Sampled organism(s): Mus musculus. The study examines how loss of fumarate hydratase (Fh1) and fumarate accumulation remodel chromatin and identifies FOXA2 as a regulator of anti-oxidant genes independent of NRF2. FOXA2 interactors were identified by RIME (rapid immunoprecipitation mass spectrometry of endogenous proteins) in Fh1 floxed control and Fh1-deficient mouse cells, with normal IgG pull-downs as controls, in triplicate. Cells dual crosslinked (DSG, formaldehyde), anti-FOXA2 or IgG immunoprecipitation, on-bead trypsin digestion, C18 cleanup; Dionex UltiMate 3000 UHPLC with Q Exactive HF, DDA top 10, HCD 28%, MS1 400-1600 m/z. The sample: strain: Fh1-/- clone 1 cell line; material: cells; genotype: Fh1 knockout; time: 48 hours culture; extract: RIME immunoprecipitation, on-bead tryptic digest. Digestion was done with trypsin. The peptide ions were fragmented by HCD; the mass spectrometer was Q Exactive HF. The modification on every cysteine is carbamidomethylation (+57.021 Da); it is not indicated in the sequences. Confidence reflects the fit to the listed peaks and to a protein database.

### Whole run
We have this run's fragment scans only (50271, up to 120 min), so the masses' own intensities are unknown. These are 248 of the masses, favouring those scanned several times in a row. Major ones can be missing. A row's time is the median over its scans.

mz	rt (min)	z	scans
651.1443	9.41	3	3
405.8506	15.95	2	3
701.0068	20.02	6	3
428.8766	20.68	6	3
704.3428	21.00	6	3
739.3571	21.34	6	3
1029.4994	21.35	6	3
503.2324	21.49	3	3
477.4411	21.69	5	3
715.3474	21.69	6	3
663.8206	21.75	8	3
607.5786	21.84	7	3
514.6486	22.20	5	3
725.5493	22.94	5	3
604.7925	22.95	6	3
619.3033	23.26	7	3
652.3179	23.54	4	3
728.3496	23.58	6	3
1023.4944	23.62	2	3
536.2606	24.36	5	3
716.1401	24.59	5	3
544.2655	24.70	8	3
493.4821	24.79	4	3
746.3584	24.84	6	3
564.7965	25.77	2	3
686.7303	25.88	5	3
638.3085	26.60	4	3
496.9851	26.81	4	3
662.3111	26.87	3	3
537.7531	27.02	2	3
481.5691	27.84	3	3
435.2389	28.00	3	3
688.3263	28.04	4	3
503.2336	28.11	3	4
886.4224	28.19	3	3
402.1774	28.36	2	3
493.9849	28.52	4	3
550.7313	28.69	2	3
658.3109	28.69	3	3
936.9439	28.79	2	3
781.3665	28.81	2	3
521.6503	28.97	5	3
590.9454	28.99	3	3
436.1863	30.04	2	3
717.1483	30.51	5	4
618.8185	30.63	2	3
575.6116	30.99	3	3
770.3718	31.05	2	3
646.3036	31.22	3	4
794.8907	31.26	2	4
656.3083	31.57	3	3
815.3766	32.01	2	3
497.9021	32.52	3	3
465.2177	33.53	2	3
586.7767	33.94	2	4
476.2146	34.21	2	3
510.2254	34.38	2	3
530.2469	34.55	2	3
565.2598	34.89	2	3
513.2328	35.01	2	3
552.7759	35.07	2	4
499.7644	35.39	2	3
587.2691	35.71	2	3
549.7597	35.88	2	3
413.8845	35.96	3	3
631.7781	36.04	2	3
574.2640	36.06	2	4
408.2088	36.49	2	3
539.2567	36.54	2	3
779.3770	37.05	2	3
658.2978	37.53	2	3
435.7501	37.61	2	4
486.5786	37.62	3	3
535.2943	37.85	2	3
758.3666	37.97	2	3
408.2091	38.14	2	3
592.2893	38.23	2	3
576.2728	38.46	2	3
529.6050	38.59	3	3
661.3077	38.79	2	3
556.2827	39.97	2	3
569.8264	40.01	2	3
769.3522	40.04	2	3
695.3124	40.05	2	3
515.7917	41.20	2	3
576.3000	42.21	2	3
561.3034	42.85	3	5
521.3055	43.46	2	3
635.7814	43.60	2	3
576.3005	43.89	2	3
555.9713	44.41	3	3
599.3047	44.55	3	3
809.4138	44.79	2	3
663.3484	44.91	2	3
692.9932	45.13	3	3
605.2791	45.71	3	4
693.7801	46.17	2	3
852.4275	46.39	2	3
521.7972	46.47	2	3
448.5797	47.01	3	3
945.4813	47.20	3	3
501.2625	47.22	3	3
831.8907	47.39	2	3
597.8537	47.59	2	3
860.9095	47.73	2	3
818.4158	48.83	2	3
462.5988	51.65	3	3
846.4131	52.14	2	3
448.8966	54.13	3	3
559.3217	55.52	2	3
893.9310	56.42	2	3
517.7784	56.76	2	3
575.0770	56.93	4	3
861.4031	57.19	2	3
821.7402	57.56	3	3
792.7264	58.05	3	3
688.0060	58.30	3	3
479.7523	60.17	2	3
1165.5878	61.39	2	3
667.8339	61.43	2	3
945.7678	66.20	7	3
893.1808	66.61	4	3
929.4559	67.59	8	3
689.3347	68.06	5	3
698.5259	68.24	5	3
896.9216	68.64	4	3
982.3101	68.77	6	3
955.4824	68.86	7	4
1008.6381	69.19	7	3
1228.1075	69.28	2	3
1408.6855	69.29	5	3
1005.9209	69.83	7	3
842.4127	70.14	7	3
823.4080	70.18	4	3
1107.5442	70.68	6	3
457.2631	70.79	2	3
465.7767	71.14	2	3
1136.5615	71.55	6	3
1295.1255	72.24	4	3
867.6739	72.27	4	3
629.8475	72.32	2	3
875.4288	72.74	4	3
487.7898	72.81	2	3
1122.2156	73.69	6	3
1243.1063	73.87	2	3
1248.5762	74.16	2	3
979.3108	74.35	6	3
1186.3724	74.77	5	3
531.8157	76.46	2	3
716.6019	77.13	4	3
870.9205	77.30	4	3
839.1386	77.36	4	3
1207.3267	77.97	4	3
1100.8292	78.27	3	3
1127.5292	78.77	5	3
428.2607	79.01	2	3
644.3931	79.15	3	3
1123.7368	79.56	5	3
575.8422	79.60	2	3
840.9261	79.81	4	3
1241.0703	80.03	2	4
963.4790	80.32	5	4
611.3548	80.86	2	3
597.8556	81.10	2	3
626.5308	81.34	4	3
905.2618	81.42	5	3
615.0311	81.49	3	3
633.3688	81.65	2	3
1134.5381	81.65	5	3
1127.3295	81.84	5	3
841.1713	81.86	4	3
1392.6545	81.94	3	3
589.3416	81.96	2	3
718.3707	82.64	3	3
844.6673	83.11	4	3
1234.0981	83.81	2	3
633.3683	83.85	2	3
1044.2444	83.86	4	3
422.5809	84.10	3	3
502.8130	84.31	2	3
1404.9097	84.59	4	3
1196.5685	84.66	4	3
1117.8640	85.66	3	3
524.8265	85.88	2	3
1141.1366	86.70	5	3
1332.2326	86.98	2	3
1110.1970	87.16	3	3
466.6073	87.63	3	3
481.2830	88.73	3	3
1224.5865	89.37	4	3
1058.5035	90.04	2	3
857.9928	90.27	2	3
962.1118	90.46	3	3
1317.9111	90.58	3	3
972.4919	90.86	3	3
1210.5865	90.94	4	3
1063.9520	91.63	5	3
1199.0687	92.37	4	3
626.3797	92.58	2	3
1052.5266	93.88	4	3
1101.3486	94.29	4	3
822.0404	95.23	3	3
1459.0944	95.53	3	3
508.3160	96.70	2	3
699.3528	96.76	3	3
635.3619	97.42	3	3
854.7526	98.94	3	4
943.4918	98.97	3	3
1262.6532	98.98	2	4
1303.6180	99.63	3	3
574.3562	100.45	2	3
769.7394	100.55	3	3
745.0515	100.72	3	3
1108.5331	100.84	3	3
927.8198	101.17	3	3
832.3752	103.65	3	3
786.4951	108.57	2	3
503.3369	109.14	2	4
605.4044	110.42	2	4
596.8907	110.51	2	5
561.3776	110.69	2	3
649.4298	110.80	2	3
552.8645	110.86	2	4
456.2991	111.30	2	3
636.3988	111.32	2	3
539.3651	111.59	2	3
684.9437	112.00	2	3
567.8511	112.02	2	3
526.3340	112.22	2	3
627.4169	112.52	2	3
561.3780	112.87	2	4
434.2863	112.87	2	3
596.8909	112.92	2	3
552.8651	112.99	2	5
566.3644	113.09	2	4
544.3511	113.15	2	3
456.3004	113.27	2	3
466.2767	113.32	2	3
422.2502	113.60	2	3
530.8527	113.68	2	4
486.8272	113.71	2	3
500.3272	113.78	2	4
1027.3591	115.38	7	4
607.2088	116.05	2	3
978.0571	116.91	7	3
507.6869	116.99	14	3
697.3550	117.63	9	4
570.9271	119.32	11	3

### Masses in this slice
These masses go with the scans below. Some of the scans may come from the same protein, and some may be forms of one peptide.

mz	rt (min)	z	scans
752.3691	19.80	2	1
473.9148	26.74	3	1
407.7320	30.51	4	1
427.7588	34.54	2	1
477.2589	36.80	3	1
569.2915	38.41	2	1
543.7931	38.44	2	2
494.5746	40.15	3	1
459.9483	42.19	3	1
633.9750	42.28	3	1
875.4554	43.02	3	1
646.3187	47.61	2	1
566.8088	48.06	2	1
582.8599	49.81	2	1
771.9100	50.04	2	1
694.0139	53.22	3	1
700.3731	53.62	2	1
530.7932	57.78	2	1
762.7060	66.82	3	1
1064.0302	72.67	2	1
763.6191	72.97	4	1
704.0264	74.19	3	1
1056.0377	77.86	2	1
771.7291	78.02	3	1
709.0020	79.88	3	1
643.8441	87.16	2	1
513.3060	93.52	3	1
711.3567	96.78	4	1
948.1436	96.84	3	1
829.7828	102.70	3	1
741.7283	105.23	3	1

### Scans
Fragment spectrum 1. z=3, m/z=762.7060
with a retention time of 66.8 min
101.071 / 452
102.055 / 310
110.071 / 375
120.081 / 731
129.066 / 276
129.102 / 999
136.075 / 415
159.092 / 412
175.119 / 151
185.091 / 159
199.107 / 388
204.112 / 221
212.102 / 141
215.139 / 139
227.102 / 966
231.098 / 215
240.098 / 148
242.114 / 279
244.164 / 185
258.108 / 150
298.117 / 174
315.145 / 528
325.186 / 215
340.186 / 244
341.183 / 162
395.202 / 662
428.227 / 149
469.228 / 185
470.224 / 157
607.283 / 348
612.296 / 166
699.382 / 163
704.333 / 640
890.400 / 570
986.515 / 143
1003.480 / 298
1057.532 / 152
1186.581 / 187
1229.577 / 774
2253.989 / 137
Ranking: {"WQLTVATEQPELEGPPDGYR": 0.99}
Source protein: Nucleolar RNA helicase 2 (Ddx21, Q9JIK5)
Peaks accounted for: 101.071: imm. Q, 102.055: imm. E, 136.075: imm. Y, 159.092: imm. W, 175.119: y1, 199.107: int(PE-28), 215.139: int(LT), 227.102: int(PE), 231.098: int(TE), 240.098: int(EQ-18), 258.108: int(EQ), 298.117: b2-17, 315.145: b2, 340.186: int(PEL), 395.202: y3, 428.227: b3, 469.228: int(PELE), 607.283: y5, 699.382: b6, 704.333: y6, 890.400: y8, 1003.480: y9, 1057.532: b9, 1229.577: y11

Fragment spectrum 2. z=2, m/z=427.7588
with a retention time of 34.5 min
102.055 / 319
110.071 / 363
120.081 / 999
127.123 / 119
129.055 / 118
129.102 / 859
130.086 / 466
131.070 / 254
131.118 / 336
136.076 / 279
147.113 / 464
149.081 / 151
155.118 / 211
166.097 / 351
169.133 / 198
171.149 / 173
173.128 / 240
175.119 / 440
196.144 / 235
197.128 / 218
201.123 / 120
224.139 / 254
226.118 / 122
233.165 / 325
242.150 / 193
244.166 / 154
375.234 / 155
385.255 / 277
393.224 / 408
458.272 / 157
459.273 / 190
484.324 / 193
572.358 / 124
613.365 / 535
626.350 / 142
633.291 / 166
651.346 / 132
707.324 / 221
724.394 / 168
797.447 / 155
Ranking: {"LQEVPLR": 0.95}
Source protein: Small subunit processome component 20 homolog (Utp20, Q5XG71)
Peaks accounted for: 102.055: imm. E, 175.119: y1, 224.139: b2-18, 242.150: b2, 385.255: y3, 484.324: y4, 613.365: y5, 724.394: y6-17

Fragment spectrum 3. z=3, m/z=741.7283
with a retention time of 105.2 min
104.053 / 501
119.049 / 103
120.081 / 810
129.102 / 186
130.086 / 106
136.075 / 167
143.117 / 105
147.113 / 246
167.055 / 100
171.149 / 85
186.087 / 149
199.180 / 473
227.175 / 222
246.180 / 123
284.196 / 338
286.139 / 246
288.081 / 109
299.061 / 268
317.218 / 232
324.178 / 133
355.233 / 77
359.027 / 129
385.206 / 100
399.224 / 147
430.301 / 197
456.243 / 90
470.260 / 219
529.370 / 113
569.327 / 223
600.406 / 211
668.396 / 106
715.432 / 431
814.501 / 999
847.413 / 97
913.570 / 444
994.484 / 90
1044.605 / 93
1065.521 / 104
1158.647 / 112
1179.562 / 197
Ranking: {"IIGIN(deam)GDYFANMVVDAVLAVK": 0.95}
Source protein: T-complex protein 1 subunit alpha (Tcp1, P11983)
Peaks accounted for: 104.053: imm. M, 120.081: imm. F, 129.102: y1-18, 130.086: y1-17, 136.075: imm. Y, 147.113: y1, 186.087: int(AN), 199.180: a2, 227.175: b2, 246.180: y2, 284.196: b3, 286.139: int(GIN(deam)), 288.081: int(N(deam)GD), 317.218: y3, 355.233: int(AVLA), 385.206: int(VVDA), 399.224: int(IGIN(deam)), 430.301: y4, 529.370: y5, 569.327: b6, 600.406: y6, 715.432: y7, 814.501: y8, 847.413: b8, 913.570: y9, 994.484: b9, 1044.605: y10, 1065.521: b10, 1158.647: y11, 1179.562: b11

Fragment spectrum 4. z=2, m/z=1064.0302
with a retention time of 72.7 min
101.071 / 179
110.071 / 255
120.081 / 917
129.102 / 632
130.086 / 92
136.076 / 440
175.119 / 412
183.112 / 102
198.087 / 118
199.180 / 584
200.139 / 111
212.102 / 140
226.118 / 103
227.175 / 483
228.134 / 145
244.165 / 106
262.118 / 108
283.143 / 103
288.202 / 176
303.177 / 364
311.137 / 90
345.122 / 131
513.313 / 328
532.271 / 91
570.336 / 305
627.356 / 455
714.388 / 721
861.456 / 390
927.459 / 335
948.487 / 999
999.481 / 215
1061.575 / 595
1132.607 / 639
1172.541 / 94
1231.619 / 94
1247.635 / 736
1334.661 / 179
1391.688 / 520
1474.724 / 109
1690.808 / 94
Ranking: {"LIFGGTM(ox)GSN(deam)ALSFSGGPGALR": 0.99}
Source protein: Keratin, type II cytoskeletal 7 (Krt7, Q9DCV7) (or a close relative)
Peaks accounted for: 120.081: imm. F, 175.119: y1, 199.180: a2, 212.102: int(GGP), 226.118: int(PGA), 227.175: b2, 262.118: int(FGG), 288.202: y2, 513.313: y5, 570.336: y6, 627.356: y7, 714.388: y8, 861.456: y9, 948.487: y10, 1061.575: y11, 1132.607: y12, 1247.635: y13, 1334.661: y14, 1391.688: y15, 1474.724: y16-64

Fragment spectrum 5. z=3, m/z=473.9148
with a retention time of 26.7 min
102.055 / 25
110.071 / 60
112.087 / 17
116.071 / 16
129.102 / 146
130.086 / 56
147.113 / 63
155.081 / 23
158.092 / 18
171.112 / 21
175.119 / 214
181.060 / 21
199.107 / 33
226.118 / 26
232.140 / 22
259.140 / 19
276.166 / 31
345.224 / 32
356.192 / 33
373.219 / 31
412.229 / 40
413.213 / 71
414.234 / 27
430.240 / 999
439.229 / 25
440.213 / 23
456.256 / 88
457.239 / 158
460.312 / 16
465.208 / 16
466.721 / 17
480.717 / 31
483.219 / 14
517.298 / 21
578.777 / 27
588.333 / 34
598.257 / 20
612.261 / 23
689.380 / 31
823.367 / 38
Ranking: {"EDS(-h2o)QRPGAHLTVK": 0.30}
Source protein: Heterogeneous nuclear ribonucleoprotein A1 (Hnrnpa1, P49312), if the peptide is right
Peaks accounted for: 102.055: a1, 110.071: imm. H, 112.087: imm. R-17, 129.102: y1-18, 130.086: y1-17, 147.113: y1, 460.312: y4, 480.717: b9^2, 578.777: b11-18^2, 588.333: y11^2, 598.257: b5, 823.367: b8

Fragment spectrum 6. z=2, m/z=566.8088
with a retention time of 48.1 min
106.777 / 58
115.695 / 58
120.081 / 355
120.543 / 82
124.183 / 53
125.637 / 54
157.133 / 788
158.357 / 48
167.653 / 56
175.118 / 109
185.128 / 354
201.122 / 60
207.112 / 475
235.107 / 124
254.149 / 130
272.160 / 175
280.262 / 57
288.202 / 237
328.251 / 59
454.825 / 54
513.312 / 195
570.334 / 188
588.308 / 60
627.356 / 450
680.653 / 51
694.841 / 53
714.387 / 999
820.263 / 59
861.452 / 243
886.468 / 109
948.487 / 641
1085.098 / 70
Against scan 4, this peptide measures about 994.44 Da lighter. Recurring here: that scan's y1, y2, y5, y6, y7, y8, y9 and y10.
Ranking: {"ALSFSGGPGALR": 0.99}
Source protein: Keratin, type II cytoskeletal 7 (Krt7, Q9DCV7) (or a close relative)
Peaks accounted for: 120.081: imm. F, 157.133: a2, 175.118: y1, 185.128: b2, 201.122: int(LS), 207.112: int(SF-28), 235.107: int(SF), 254.149: b3-18, 272.160: b3, 288.202: y2, 513.312: y5, 570.334: y6, 627.356: y7, 714.387: y8, 861.452: y9, 948.487: y10

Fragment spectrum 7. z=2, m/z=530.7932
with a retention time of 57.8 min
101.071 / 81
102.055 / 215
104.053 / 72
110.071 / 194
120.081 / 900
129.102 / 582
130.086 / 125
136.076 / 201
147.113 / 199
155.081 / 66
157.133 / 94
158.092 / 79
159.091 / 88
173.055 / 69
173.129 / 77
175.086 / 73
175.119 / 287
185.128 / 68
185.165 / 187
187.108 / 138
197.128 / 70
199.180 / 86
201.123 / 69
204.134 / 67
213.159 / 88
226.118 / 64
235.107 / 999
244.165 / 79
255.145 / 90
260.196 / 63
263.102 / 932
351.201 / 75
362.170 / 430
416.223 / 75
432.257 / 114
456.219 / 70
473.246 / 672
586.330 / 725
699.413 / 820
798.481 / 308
Ranking: {"DFVILGSGPR": 0.99}
Source protein: Zinc finger protein 462 (Znf462, B1AWL2)
Peaks accounted for: 120.081: imm. F, 155.081: int(GP), 158.092: y1-17, 175.119: y1, 185.165: int(VI-28), 213.159: int(VI), 235.107: a2, 255.145: y2-17, 263.102: b2, 362.170: b3, 416.223: y4, 456.219: y5-17, 473.246: y5, 586.330: y6, 699.413: y7, 798.481: y8

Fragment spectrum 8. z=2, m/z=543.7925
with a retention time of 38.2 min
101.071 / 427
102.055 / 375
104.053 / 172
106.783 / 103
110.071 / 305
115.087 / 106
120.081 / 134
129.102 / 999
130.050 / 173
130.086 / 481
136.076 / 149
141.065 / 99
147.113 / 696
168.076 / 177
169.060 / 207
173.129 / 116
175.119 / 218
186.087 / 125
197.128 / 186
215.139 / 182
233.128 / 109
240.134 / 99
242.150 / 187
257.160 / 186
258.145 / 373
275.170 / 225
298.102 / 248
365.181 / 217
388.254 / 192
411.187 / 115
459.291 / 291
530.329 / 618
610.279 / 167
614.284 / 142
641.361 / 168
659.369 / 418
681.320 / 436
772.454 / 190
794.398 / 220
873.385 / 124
Ranking: {"QGELEAALQK": 0.99}
Source protein: Keratin, type II cytoskeletal 7 (Krt7, Q9DCV7) (or a close relative)
Peaks accounted for: 101.071: a1, 102.055: imm. E, 129.102: y1-18, 130.086: y1-17, 147.113: y1, 168.076: b2-18, 169.060: b2-17, 186.087: b2, 242.150: int(LQ), 257.160: y2-18, 258.145: y2-17, 275.170: y2, 298.102: b3-17, 388.254: y3, 411.187: b4-17, 459.291: y4, 530.329: y5, 610.279: b6-18, 641.361: y6-18, 659.369: y6, 681.320: b7-18, 772.454: y7, 794.398: b8-18

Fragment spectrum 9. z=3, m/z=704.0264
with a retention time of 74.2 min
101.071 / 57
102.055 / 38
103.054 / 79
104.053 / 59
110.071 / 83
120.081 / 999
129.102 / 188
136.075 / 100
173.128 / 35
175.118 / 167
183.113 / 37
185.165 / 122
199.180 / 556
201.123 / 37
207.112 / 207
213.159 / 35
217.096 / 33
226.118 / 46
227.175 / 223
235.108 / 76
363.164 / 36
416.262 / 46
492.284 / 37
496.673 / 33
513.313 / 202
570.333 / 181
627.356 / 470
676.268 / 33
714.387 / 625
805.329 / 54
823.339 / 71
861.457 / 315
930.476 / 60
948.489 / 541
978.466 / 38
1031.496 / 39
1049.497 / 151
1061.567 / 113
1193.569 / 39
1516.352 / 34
Compared with scan 6, the neutral mass is about 977.45 Da heavier. Shared peaks include scan 6's y1, y5, y6, y7, y8, y9 and y10.
Ranking: {"LIFGGTMGSNALSFSGGPGALR": 0.99}
Source protein: Keratin, type II cytoskeletal 7 (Krt7, Q9DCV7) (or a close relative)
Peaks accounted for: 104.053: imm. M, 120.081: imm. F, 173.128: int(LS-28), 175.118: y1, 183.113: int(LS-18), 199.180: a2, 201.123: int(LS), 207.112: int(SF-28), 217.096: int(SF-18), 226.118: int(PGA), 227.175: b2, 235.108: int(SF), 363.164: int(FGGT), 416.262: y4, 513.313: y5, 570.333: y6, 627.356: y7, 714.387: y8, 861.457: y9, 930.476: y10-18, 948.489: y10, 978.466: b10, 1031.496: b11-18, 1049.497: b11, 1061.567: y11

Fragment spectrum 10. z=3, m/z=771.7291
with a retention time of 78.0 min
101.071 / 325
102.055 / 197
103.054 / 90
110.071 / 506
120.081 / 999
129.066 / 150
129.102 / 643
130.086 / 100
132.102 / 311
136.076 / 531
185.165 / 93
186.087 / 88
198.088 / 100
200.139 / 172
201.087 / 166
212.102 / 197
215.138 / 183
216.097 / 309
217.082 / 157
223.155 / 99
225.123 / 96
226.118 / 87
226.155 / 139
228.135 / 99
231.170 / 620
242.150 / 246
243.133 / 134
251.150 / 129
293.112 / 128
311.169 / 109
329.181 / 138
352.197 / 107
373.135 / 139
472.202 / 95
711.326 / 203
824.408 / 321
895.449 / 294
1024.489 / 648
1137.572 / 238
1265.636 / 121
Ranking: {"TLHETELAELQSQISDTSVVL": 0.99}
Source protein: Keratin, type II cytoskeletal 7 (Krt7, Q9DCV7) (or a close relative)
Peaks accounted for: 101.071: imm. Q, 102.055: imm. E, 110.071: imm. H, 132.102: y1, 215.138: b2, 231.170: y2, 311.169: int(LQS-18), 329.181: int(LQS), 352.197: b3, 711.326: b6, 824.408: b7, 895.449: b8, 1024.489: b9, 1137.572: b10, 1265.636: b11

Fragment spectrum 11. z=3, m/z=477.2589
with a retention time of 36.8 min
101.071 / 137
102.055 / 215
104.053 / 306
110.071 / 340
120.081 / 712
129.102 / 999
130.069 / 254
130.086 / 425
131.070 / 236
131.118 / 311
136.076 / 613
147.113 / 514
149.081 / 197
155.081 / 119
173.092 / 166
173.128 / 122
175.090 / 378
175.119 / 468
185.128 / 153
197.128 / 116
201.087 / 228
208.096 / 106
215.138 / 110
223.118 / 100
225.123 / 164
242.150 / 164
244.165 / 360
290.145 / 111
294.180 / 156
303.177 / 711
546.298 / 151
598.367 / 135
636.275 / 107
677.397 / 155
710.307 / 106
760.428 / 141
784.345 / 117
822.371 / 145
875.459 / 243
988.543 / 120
Ranking: {"LQAEIDTLKN(deam)QR": 0.98}
Source protein: Keratin, type II cytoskeletal 7 (Krt7, Q9DCV7) (or a close relative)
Peaks accounted for: 101.071: imm. Q, 102.055: imm. E, 175.119: y1, 225.123: b2-17, 242.150: b2, 303.177: y2, 546.298: y4, 760.428: y6, 875.459: y7, 988.543: y8

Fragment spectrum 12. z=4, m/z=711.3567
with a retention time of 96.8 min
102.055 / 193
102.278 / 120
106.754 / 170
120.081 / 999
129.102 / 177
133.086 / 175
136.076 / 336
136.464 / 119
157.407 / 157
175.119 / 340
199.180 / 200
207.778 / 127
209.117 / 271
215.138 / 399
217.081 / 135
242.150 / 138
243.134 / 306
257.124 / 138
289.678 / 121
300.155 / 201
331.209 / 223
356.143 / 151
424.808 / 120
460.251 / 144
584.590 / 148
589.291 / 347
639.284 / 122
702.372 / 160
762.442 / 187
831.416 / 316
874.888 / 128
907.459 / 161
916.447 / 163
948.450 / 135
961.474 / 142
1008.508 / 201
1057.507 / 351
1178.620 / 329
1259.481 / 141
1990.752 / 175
Ranking: {"GQANAVFDILAVLQSEEPEEIEEGVR": 0.90}
Source protein: Nucleolar complex protein 4 homolog (Noc4l, Q8BHY2)
Peaks accounted for: 102.055: imm. E, 120.081: imm. F, 175.119: y1, 257.124: b3, 331.209: y3, 356.143: int(EEP), 460.251: y4, 589.291: y5, 702.372: y6, 831.416: y7, 907.459: y16^2, 916.447: b9, 1057.507: y9

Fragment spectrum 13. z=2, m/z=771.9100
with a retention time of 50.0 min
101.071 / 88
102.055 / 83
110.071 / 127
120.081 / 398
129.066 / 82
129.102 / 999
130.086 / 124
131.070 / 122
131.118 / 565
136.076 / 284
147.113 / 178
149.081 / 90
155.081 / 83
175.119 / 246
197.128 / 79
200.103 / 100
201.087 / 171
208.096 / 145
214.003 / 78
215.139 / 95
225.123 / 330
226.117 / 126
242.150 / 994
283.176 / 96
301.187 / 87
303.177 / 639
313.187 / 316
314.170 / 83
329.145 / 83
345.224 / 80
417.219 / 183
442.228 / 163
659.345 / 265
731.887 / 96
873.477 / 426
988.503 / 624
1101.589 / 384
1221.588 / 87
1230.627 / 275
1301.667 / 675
Relative to scan 11, this peptide measures about 113.05 Da heavier. Recurring here: scan 11's b2, y1 and y2. Shifted by that mass: that scan's y4 to 659.345, y6 to 873.477, y7 to 988.503, y8 to 1101.589.
Ranking: {"LQAEIDTLK(glut)NQR": 0.90}
Source protein: Keratin, type II cytoskeletal 7 (Krt7, Q9DCV7) (or a close relative)
Peaks accounted for: 101.071: imm. Q, 102.055: imm. E, 175.119: y1, 197.128: int(TL-18), 200.103: int(QA), 201.087: int(AE), 215.139: int(TL), 225.123: b2-17, 242.150: b2, 303.177: y2, 313.187: b3, 314.170: int(AEI), 329.145: int(QAE), 417.219: y3, 442.228: b4, 659.345: y4, 873.477: y6, 988.503: y7, 1101.589: y8, 1230.627: y9, 1301.667: y10

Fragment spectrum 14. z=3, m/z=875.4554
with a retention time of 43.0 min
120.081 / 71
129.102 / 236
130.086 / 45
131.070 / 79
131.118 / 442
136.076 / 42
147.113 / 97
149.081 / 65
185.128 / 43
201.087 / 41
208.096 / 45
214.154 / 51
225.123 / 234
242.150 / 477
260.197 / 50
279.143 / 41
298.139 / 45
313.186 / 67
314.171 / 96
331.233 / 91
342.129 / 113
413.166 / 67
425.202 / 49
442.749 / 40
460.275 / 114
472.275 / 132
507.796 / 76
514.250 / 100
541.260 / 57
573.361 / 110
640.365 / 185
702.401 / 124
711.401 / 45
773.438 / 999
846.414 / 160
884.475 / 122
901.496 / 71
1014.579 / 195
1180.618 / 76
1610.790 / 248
Ranking: {"PEDILHFMETRFFKLLM(ox)EAIK": 0.75, "WFSQGSRPFIFQEVIDLGGEAIK": 0.10}
Peaks accounted for (top candidate): 120.081: imm. F, 129.102: y1-18, 130.086: y1-17, 147.113: y1, 260.197: y2, 331.233: y3, 342.129: b3, 460.275: y4

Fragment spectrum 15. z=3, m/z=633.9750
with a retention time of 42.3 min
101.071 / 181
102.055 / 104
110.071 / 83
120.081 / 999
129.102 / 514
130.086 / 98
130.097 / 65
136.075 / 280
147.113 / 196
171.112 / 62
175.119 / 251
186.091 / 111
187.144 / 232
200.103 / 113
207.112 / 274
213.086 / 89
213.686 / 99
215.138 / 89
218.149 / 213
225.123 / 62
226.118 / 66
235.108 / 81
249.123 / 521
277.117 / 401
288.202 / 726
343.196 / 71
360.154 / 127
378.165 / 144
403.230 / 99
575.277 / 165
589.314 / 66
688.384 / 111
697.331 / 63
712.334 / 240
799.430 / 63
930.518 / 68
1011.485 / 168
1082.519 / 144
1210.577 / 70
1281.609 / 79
Ranking: {"FETLQAQAGK(glut)HGDDLR": 0.90}
Source protein: Keratin, type II cytoskeletal 7 (Krt7, Q9DCV7) (or a close relative)
Peaks accounted for: 101.071: imm. Q, 102.055: imm. E, 110.071: imm. H, 120.081: imm. F, 175.119: y1, 187.144: int(TL-28), 200.103: int(QA), 215.138: int(TL), 249.123: a2, 277.117: b2, 288.202: y2, 343.196: int(TLQ), 360.154: b3-18, 378.165: b3, 403.230: y3, 575.277: y5, 712.334: y6, 1011.485: y8, 1082.519: y9, 1210.577: y10, 1281.609: y11

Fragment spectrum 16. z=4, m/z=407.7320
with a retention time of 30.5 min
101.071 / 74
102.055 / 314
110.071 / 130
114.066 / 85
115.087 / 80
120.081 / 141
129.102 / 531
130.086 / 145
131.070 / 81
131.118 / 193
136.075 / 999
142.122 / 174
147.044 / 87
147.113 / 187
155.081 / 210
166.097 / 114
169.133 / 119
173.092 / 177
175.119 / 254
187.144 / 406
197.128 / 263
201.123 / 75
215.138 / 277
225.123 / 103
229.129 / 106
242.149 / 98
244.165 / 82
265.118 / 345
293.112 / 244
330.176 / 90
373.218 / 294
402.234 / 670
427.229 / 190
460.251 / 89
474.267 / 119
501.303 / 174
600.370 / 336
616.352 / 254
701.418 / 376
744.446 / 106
Ranking: {"LQAEIDTLKNQRAK": 0.90}
Source protein: Keratin, type II cytoskeletal 7 (Krt7, Q9DCV7) (or a close relative)
Peaks accounted for: 101.071: imm. Q, 102.055: imm. E, 129.102: y1-18, 130.086: y1-17, 147.113: y1, 201.123: y2-17, 225.123: b2-17, 242.149: b2, 616.352: y5, 744.446: y6
Further peaks fit a co-eluting peptide: ITVVPSAK, charge 2, m/z 407.75; its peaks: 215.138: b2, 402.234: y4, 501.303: y5, 600.370: y6, 701.418: y7

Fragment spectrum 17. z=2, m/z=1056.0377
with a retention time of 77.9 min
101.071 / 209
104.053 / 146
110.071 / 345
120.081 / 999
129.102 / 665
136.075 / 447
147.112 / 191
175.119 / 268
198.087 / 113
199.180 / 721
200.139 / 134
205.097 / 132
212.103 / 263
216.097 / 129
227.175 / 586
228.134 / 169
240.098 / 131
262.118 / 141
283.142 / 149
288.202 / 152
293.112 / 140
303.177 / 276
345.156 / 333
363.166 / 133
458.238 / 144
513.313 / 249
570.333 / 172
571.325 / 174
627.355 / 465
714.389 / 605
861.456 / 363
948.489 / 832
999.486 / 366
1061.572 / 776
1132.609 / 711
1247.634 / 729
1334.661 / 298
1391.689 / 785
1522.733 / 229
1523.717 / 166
Compared with scan 9, this peptide measures about 1.00 Da heavier. The peaks in common include that scan's y1, y5, y6, y7, y8, y9, y10 and y11.
Ranking: {"LIFGGTMGSN(deam)ALSFSGGPGALR": 0.99}
Source protein: Keratin, type II cytoskeletal 7 (Krt7, Q9DCV7) (or a close relative)
Peaks accounted for: 104.053: imm. M, 120.081: imm. F, 175.119: y1, 198.087: int(GGT-18), 199.180: a2, 205.097: int(FG), 212.103: int(GGP), 216.097: int(GGT), 227.175: b2, 262.118: int(FGG), 288.202: y2, 363.166: int(FGGT), 513.313: y5, 570.333: y6, 571.325: b6-18, 627.355: y7, 714.389: y8, 861.456: y9, 948.489: y10, 999.486: y21^2, 1061.572: y11, 1132.609: y12, 1247.634: y13, 1334.661: y14, 1391.689: y15, 1522.733: y16, 1523.717: b16-18

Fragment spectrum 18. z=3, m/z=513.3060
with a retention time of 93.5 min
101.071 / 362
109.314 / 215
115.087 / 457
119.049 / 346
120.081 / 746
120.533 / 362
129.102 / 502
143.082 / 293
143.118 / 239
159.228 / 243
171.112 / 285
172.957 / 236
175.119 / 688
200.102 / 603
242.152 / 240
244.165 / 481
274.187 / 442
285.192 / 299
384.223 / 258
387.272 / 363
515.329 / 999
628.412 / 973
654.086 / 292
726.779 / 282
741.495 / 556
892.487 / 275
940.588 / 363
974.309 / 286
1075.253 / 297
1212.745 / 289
Ranking: {"AAGLGDLGAALLQLVR": 0.99}
Source protein: Steroid hormone receptor ERR1 (Esrra, O08580)
Peaks accounted for: 101.071: imm. Q, 115.087: a2, 143.082: b2, 143.118: int(GL-28), 171.112: int(GL), 175.119: y1, 200.102: b3, 242.152: int(LQ), 274.187: y2, 387.272: y3, 515.329: y4, 628.412: y5, 741.495: y6, 892.487: b11-18, 940.588: y9

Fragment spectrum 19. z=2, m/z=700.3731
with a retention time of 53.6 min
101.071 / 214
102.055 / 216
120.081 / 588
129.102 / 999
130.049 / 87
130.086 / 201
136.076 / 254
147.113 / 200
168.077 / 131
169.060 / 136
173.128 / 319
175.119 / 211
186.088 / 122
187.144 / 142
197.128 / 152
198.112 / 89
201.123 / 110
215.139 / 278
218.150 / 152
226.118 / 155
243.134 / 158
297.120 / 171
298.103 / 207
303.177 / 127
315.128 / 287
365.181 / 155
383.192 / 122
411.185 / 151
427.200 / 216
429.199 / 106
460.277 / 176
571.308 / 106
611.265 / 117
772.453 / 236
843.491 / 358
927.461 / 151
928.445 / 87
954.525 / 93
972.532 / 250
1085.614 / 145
Compared with scan 8, the neutral mass is about 313.16 Da heavier. The peaks in common include that scan's b2 and y1. Moved by the same mass: that scan's y4 to 772.453 (y6 here), y5 to 843.491 (y7 here), y6 to 972.532 (y8 here), y7 to 1085.614 (y9 here).
Ranking: {"QGELEAALQK(glut)AK": 0.90}
Source protein: Keratin, type II cytoskeletal 7 (Krt7, Q9DCV7) (or a close relative)
Peaks accounted for: 101.071: a1, 102.055: imm. E, 129.102: y1-18, 130.086: y1-17, 147.113: y1, 168.077: b2-18, 169.060: b2-17, 186.088: b2, 201.123: y2-17, 215.139: int(EL-28), 218.150: y2, 243.134: int(EL), 297.120: b3-18, 298.103: b3-17, 315.128: b3, 411.185: b4-17, 429.199: int(GELE), 460.277: y3, 571.308: y4-17, 611.265: b6-17, 772.453: y6, 843.491: y7, 954.525: y8-18, 972.532: y8, 1085.614: y9

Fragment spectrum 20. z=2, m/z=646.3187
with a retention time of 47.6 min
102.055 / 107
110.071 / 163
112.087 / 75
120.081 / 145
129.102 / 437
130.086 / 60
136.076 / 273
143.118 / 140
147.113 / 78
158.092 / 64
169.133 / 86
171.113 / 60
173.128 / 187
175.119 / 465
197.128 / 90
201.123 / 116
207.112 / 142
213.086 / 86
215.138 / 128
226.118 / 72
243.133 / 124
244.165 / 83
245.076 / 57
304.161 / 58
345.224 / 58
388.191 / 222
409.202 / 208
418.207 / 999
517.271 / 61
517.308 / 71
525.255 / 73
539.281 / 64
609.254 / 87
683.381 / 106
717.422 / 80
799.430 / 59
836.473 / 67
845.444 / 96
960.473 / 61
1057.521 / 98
Ranking: {"AYPDTNLLNDR": 0.99}
Source protein: G1/S-specific cyclin-D1 (Ccnd1, P25322)
Peaks accounted for: 112.087: imm. R-17, 136.076: imm. Y, 158.092: y1-17, 175.119: y1, 207.112: a2, 304.161: a3, 517.271: y4, 845.444: y7, 960.473: y8, 1057.521: y9

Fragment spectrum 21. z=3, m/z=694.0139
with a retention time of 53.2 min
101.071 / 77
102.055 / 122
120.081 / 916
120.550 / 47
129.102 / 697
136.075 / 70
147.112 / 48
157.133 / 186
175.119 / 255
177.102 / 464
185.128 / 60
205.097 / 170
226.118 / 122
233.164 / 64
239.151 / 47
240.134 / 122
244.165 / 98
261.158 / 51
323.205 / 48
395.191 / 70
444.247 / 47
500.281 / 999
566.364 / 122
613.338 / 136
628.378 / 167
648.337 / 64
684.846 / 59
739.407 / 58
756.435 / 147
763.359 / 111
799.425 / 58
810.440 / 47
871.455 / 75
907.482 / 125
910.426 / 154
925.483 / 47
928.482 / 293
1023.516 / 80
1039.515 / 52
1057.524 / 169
Ranking: {"GFSDKLDFLEGDQKPVER": 0.99}
Source protein: Probable rRNA-processing protein EBP2 (Ebna1bp2, Q9D903)
Peaks accounted for: 101.071: imm. Q, 102.055: imm. E, 120.081: imm. F, 175.119: y1, 177.102: a2, 205.097: b2, 233.164: int(FL-28), 261.158: int(FL), 444.247: int(SDKL), 500.281: y4, 628.378: y5, 648.337: b6, 739.407: y6-17, 756.435: y6, 763.359: b7, 871.455: y7, 910.426: b8, 928.482: y8, 1023.516: b9, 1039.515: y9-18, 1057.524: y9

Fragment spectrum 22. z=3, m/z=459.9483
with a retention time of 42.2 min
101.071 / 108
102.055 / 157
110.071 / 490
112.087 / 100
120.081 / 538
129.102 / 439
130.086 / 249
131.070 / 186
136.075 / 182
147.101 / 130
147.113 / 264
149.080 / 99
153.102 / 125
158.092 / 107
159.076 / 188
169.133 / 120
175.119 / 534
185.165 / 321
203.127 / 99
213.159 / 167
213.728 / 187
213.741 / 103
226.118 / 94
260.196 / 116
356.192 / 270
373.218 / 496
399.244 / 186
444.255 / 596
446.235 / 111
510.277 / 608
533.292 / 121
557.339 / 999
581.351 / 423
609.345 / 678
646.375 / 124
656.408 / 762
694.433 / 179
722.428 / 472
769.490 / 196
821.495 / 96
Ranking: {"GRAPQVLVLAPTR": 0.99}
Source protein: Nucleolar RNA helicase 2 (Ddx21, Q9JIK5)
Peaks accounted for: 101.071: imm. Q, 112.087: imm. R-17, 158.092: y1-17, 175.119: y1, 185.165: int(VL-28), 213.159: int(VL), 226.118: int(PQ), 356.192: y3-17, 373.218: y3, 444.255: y4, 510.277: b5, 557.339: y5, 581.351: a6, 609.345: b6, 656.408: y6, 694.433: a7, 722.428: b7, 769.490: y7, 821.495: b8

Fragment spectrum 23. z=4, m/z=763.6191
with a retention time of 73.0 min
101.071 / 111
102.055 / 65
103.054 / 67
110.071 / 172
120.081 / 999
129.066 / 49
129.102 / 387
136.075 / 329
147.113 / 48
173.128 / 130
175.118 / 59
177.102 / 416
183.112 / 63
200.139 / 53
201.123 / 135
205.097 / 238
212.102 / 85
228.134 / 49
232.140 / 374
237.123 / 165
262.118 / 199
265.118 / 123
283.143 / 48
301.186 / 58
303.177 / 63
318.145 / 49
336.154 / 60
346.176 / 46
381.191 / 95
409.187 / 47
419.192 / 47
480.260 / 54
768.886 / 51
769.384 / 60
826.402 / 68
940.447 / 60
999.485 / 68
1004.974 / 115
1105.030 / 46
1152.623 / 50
Ranking: {"GFGFVTYATVEEVDAAMNARPHK(glut)VDGR": 0.30}
Source protein: Heterogeneous nuclear ribonucleoprotein A1 (Hnrnpa1, P49312), if the peptide is right
Peaks accounted for: 102.055: imm. E, 110.071: imm. H, 120.081: imm. F, 136.075: imm. Y, 173.128: int(VT-28), 175.118: y1, 177.102: a2, 183.112: int(VT-18), 201.123: int(VT), 205.097: b2, 232.140: y2, 237.123: int(TY-28), 262.118: b3, 265.118: int(TY), 318.145: int(TYA-18), 336.154: int(TYA), 381.191: a4, 409.187: b4, 768.886: y13^2, 769.384: y13^2 isotope, 826.402: y14^2, 940.447: y16^2, 1004.974: y17^2, 1105.030: y19^2

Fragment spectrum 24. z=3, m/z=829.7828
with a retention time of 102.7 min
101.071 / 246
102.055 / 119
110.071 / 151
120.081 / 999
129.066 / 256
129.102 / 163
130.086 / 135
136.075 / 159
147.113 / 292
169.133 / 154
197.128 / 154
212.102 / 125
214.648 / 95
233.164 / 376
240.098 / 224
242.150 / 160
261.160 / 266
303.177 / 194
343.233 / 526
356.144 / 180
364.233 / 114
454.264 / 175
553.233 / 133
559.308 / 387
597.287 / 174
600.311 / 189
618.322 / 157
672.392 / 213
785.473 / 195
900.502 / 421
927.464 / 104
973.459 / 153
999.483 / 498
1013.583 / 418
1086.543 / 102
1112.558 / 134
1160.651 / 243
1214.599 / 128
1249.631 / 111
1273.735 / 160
Ranking: {"FLAGTQPEEIQLFLDLLSEPVK": 0.99}
Source protein: Small subunit processome component 20 homolog (Utp20, Q5XG71)
Peaks accounted for: 101.071: imm. Q, 102.055: imm. E, 120.081: imm. F, 129.066: int(AG), 129.102: y1-18, 130.086: y1-17, 147.113: y1, 169.133: int(PV-28), 197.128: int(PV), 233.164: a2, 242.150: int(IQ), 261.160: b2, 343.233: y3, 356.144: int(PEE), 454.264: y4-18, 559.308: y5, 597.287: int(PEEIQ), 600.311: b6-18, 618.322: b6, 672.392: y6, 785.473: y7, 900.502: y8, 973.459: b9, 1013.583: y9, 1086.543: b10, 1160.651: y10, 1214.599: b11, 1273.735: y11

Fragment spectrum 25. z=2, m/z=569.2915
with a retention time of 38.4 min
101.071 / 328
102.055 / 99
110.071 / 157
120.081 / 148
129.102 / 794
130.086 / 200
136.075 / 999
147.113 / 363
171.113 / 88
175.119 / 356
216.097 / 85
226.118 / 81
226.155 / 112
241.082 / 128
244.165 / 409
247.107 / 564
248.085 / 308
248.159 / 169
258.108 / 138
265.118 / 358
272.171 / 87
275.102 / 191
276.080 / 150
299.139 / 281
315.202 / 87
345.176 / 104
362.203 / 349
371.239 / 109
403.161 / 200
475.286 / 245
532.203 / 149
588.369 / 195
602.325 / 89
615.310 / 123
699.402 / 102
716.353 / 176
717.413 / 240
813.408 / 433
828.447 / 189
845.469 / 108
Ranking: {"EYQELLNTK": 0.99}
Source protein: Keratin, type II cytoskeletal 7 (Krt7, Q9DCV7) (or a close relative)
Peaks accounted for: 101.071: imm. Q, 102.055: a1, 129.102: y1-18, 130.086: y1-17, 136.075: imm. Y, 147.113: y1, 216.097: int(NT), 248.159: y2, 258.108: int(QE), 265.118: a2, 275.102: b2-18, 345.176: y3-17, 362.203: y3, 403.161: b3-18, 475.286: y4, 532.203: b4-18, 588.369: y5, 699.402: y6-18, 717.413: y6, 828.447: y7-17, 845.469: y7
Further peaks fit a co-eluting peptide: YYPTEDVPR, charge 2, m/z 570.27; its peaks: 175.119: y1, 272.171: y2, 371.239: y3, 615.310: y5, 716.353: y6, 813.408: y7

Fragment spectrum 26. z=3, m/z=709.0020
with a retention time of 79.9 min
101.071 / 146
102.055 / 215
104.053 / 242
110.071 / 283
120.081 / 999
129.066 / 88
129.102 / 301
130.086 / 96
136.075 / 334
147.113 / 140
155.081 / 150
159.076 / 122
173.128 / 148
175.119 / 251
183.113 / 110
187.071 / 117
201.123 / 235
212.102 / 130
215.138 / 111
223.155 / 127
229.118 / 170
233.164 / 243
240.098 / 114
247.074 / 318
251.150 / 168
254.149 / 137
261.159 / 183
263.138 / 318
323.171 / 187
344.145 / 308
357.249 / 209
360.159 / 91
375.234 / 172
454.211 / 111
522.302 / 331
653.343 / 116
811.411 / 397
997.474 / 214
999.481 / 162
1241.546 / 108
Ranking: {"MDLPGVSIADEGETGMFSLR": 0.99}
Source protein: pre-rRNA 2'-O-ribose RNA methyltransferase FTSJ3 (Ftsj3, Q9DBE9)
Peaks accounted for: 102.055: imm. E, 104.053: imm. M, 120.081: imm. F, 155.081: int(PG), 159.076: int(TG), 173.128: int(SI-28), 175.119: y1, 183.113: int(SI-18), 187.071: int(AD), 201.123: int(SI), 229.118: int(DL), 247.074: b2, 254.149: int(PGV), 360.159: b3, 375.234: y3, 522.302: y4, 653.343: y5, 811.411: y7, 997.474: y9, 999.481: b10, 1241.546: y11

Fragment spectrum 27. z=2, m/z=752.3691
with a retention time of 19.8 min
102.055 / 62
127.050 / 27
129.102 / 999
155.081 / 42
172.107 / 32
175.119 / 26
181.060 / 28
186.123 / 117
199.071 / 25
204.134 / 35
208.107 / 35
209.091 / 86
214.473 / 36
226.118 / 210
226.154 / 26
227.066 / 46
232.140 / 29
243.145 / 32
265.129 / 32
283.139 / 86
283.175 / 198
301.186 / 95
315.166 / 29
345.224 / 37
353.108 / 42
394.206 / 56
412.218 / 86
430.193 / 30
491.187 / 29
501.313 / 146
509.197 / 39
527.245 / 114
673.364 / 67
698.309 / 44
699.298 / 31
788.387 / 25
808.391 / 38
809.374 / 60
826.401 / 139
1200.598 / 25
Ranking: unassigned

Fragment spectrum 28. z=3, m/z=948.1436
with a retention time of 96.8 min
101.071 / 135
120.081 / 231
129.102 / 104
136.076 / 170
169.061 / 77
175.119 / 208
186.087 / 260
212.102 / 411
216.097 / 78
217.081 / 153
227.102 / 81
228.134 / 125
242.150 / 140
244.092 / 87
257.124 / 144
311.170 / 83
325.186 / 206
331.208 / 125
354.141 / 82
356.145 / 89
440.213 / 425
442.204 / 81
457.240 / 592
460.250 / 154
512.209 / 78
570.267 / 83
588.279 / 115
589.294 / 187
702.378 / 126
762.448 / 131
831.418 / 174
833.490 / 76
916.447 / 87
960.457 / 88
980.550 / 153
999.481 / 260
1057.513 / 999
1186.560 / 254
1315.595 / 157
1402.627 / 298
Same neutral mass as scan 12, at another charge and at about the same time. The peaks in common include that scan's b9, y1, y3, y4, y5, y6, y7 and y9.
Ranking: {"GQANAVFDILAVLQSEEPEEIEEGVR": 0.99}
Source protein: Nucleolar complex protein 4 homolog (Noc4l, Q8BHY2)
Peaks accounted for: 101.071: imm. Q, 120.081: imm. F, 169.061: b2-17, 175.119: y1, 186.087: b2, 216.097: int(QS), 217.081: int(SE), 227.102: int(EP), 242.150: int(LQ), 257.124: b3, 331.208: y3, 354.141: b4-17, 356.145: int(EEP), 442.204: b5, 460.250: y4, 589.294: y5, 702.378: y6, 831.418: y7, 916.447: b9, 960.457: y8, 1057.513: y9, 1186.560: y10, 1315.595: y11, 1402.627: y12

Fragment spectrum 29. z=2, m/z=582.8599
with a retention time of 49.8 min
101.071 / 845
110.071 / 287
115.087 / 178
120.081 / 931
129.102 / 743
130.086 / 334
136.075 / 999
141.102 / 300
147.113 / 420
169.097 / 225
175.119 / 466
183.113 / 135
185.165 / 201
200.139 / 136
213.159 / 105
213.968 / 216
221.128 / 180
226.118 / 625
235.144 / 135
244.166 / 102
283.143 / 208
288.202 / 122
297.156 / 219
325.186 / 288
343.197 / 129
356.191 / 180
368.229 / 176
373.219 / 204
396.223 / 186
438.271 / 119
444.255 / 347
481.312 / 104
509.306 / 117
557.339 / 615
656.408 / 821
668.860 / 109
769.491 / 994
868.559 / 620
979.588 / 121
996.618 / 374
Relative to scan 22, the neutral mass is about 213.12 Da lighter. Recurring here: that scan's y1, y3, y4, y5, y6 and y7. Moved by the same mass: that scan's b5 to 297.156 (b3 here), b6 to 396.223 (b4 here), b7 to 509.306 (b5 here).
Ranking: {"APQVLVLAPTR": 0.99}
Source protein: Nucleolar RNA helicase 2 (Ddx21, Q9JIK5)
Peaks accounted for: 101.071: imm. Q, 141.102: a2, 169.097: b2, 175.119: y1, 185.165: int(VL-28), 213.159: int(VL), 226.118: int(PQ), 297.156: b3, 325.186: int(PQV), 356.191: y3-17, 368.229: a4, 373.219: y3, 396.223: b4, 438.271: int(PQVL), 444.255: y4, 481.312: a5, 509.306: b5, 557.339: y5, 656.408: y6, 769.491: y7, 868.559: y8, 979.588: y9-17, 996.618: y9

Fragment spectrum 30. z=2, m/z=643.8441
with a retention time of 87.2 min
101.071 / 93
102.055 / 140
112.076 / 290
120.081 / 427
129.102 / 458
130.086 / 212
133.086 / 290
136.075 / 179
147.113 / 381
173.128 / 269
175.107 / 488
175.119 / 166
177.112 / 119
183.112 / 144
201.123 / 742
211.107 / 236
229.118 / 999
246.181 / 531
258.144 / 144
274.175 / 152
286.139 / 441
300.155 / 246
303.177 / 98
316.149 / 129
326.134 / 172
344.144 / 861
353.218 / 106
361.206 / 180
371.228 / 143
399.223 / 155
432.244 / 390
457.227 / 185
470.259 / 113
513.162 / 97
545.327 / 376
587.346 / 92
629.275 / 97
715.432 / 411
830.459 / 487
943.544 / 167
Ranking: {"(fo)-SLDLDGIIADVK": 0.85}
Source protein: Keratin, type II cytoskeletal 7 (Krt7, Q9DCV7) (or a close relative)
Peaks accounted for: 129.102: y1-18, 130.086: y1-17, 147.113: y1, 201.123: a2, 211.107: b2-18, 229.118: b2, 246.181: y2, 286.139: int(LDG), 300.155: int(IAD), 316.149: a3, 326.134: b3-18, 344.144: b3, 361.206: y3, 399.223: int(LDGI), 432.244: y4, 457.227: b4, 545.327: y5, 629.275: b6, 715.432: y7, 830.459: y8, 943.544: y9

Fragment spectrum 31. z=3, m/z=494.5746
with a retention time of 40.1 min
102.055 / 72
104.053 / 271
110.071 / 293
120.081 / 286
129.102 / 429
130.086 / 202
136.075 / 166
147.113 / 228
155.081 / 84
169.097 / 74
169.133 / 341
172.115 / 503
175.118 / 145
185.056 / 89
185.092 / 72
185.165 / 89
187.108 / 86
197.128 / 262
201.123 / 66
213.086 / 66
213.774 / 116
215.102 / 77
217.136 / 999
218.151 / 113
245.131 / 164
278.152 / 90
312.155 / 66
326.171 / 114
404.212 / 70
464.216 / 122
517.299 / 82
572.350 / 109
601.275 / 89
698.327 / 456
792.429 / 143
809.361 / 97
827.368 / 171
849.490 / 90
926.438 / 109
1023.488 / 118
Ranking: {"MIVDPVEPHGEMK": 0.99}
Source protein: Transcription intermediary factor 1-beta (Trim28, Q62318)
Peaks accounted for: 102.055: imm. E, 104.053: imm. M, 110.071: imm. H, 129.102: y1-18, 130.086: y1-17, 147.113: y1, 169.133: int(PV-28), 185.092: int(DP-28), 187.108: int(VD-28), 197.128: int(PV), 213.086: int(DP), 215.102: int(VD), 217.136: a2, 245.131: b2, 278.152: y2, 312.155: int(VDP), 326.171: int(PVE), 464.216: y4, 601.275: y5, 698.327: y6, 809.361: y7-18, 827.368: y7, 926.438: y8, 1023.488: y9

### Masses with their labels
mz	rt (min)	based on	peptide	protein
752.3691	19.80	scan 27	no label	-
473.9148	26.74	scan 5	EDS(-h2o)QRPGAHLTVK (only a guess)	Hnrnpa1, if the peptide is right
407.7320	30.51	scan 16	LQAEIDTLKNQRAK	Krt7 (or a close relative)
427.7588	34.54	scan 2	LQEVPLR	Utp20
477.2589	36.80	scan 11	LQAEIDTLKN(deam)QR	Krt7 (or a close relative)
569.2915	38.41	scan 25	EYQELLNTK	Krt7 (or a close relative)
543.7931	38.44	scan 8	QGELEAALQK	Krt7 (or a close relative)
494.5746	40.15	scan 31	MIVDPVEPHGEMK	Trim28
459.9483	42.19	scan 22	GRAPQVLVLAPTR	Ddx21
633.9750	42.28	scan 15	FETLQAQAGK(glut)HGDDLR	Krt7 (or a close relative)
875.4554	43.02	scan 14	PEDILHFMETRFFKLLM(ox)EAIK (uncertain)	-
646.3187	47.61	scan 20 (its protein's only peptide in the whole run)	AYPDTNLLNDR	Ccnd1 (rests on one peptide)
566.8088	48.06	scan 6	ALSFSGGPGALR	Krt7 (or a close relative)
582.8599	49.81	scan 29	APQVLVLAPTR	Ddx21
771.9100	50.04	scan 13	LQAEIDTLK(glut)NQR	Krt7 (or a close relative)
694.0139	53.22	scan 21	GFSDKLDFLEGDQKPVER	Ebna1bp2
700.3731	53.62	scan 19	QGELEAALQK(glut)AK	Krt7 (or a close relative)
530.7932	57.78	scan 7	DFVILGSGPR	Znf462
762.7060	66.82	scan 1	WQLTVATEQPELEGPPDGYR	Ddx21
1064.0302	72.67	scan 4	LIFGGTM(ox)GSN(deam)ALSFSGGPGALR	Krt7 (or a close relative)
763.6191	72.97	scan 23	GFGFVTYATVEEVDAAMNARPHK(glut)VDGR (only a guess)	Hnrnpa1, if the peptide is right
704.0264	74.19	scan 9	LIFGGTMGSNALSFSGGPGALR	Krt7 (or a close relative)
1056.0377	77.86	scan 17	LIFGGTMGSN(deam)ALSFSGGPGALR	Krt7 (or a close relative)
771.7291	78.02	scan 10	TLHETELAELQSQISDTSVVL	Krt7 (or a close relative)
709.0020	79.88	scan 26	MDLPGVSIADEGETGMFSLR	Ftsj3
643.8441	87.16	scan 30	(fo)-SLDLDGIIADVK	Krt7 (or a close relative)
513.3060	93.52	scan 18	AAGLGDLGAALLQLVR	Esrra
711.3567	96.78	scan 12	GQANAVFDILAVLQSEEPEEIEEGVR	Noc4l
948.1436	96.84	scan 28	GQANAVFDILAVLQSEEPEEIEEGVR	Noc4l
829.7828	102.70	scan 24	FLAGTQPEEIQLFLDLLSEPVK	Utp20
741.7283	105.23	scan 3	IIGIN(deam)GDYFANMVVDAVLAVK	Tcp1

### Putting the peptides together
- Scans 1, 22 and 29: 3 peptides of Nucleolar RNA helicase 2 (Ddx21, Q9JIK5). These scans cover residues 330-342 and 775-794 of its 851 residues.
- Scans 2 and 24: 2 peptides of Small subunit processome component 20 homolog (Utp20, Q5XG71). These scans cover residues 716-722 and 1045-1066 of its 2788 residues.
- Scans 4, 6, 8, 9, 10, 11, 13, 15, 16, 17, 19, 25 and 30: 10 peptides of Keratin, type II cytoskeletal 7 (Krt7, Q9DCV7). These scans cover residues 221-241, 248-259, 281-296, 312-325, 348-359, 368-376 and 420-441 of its 457 residues.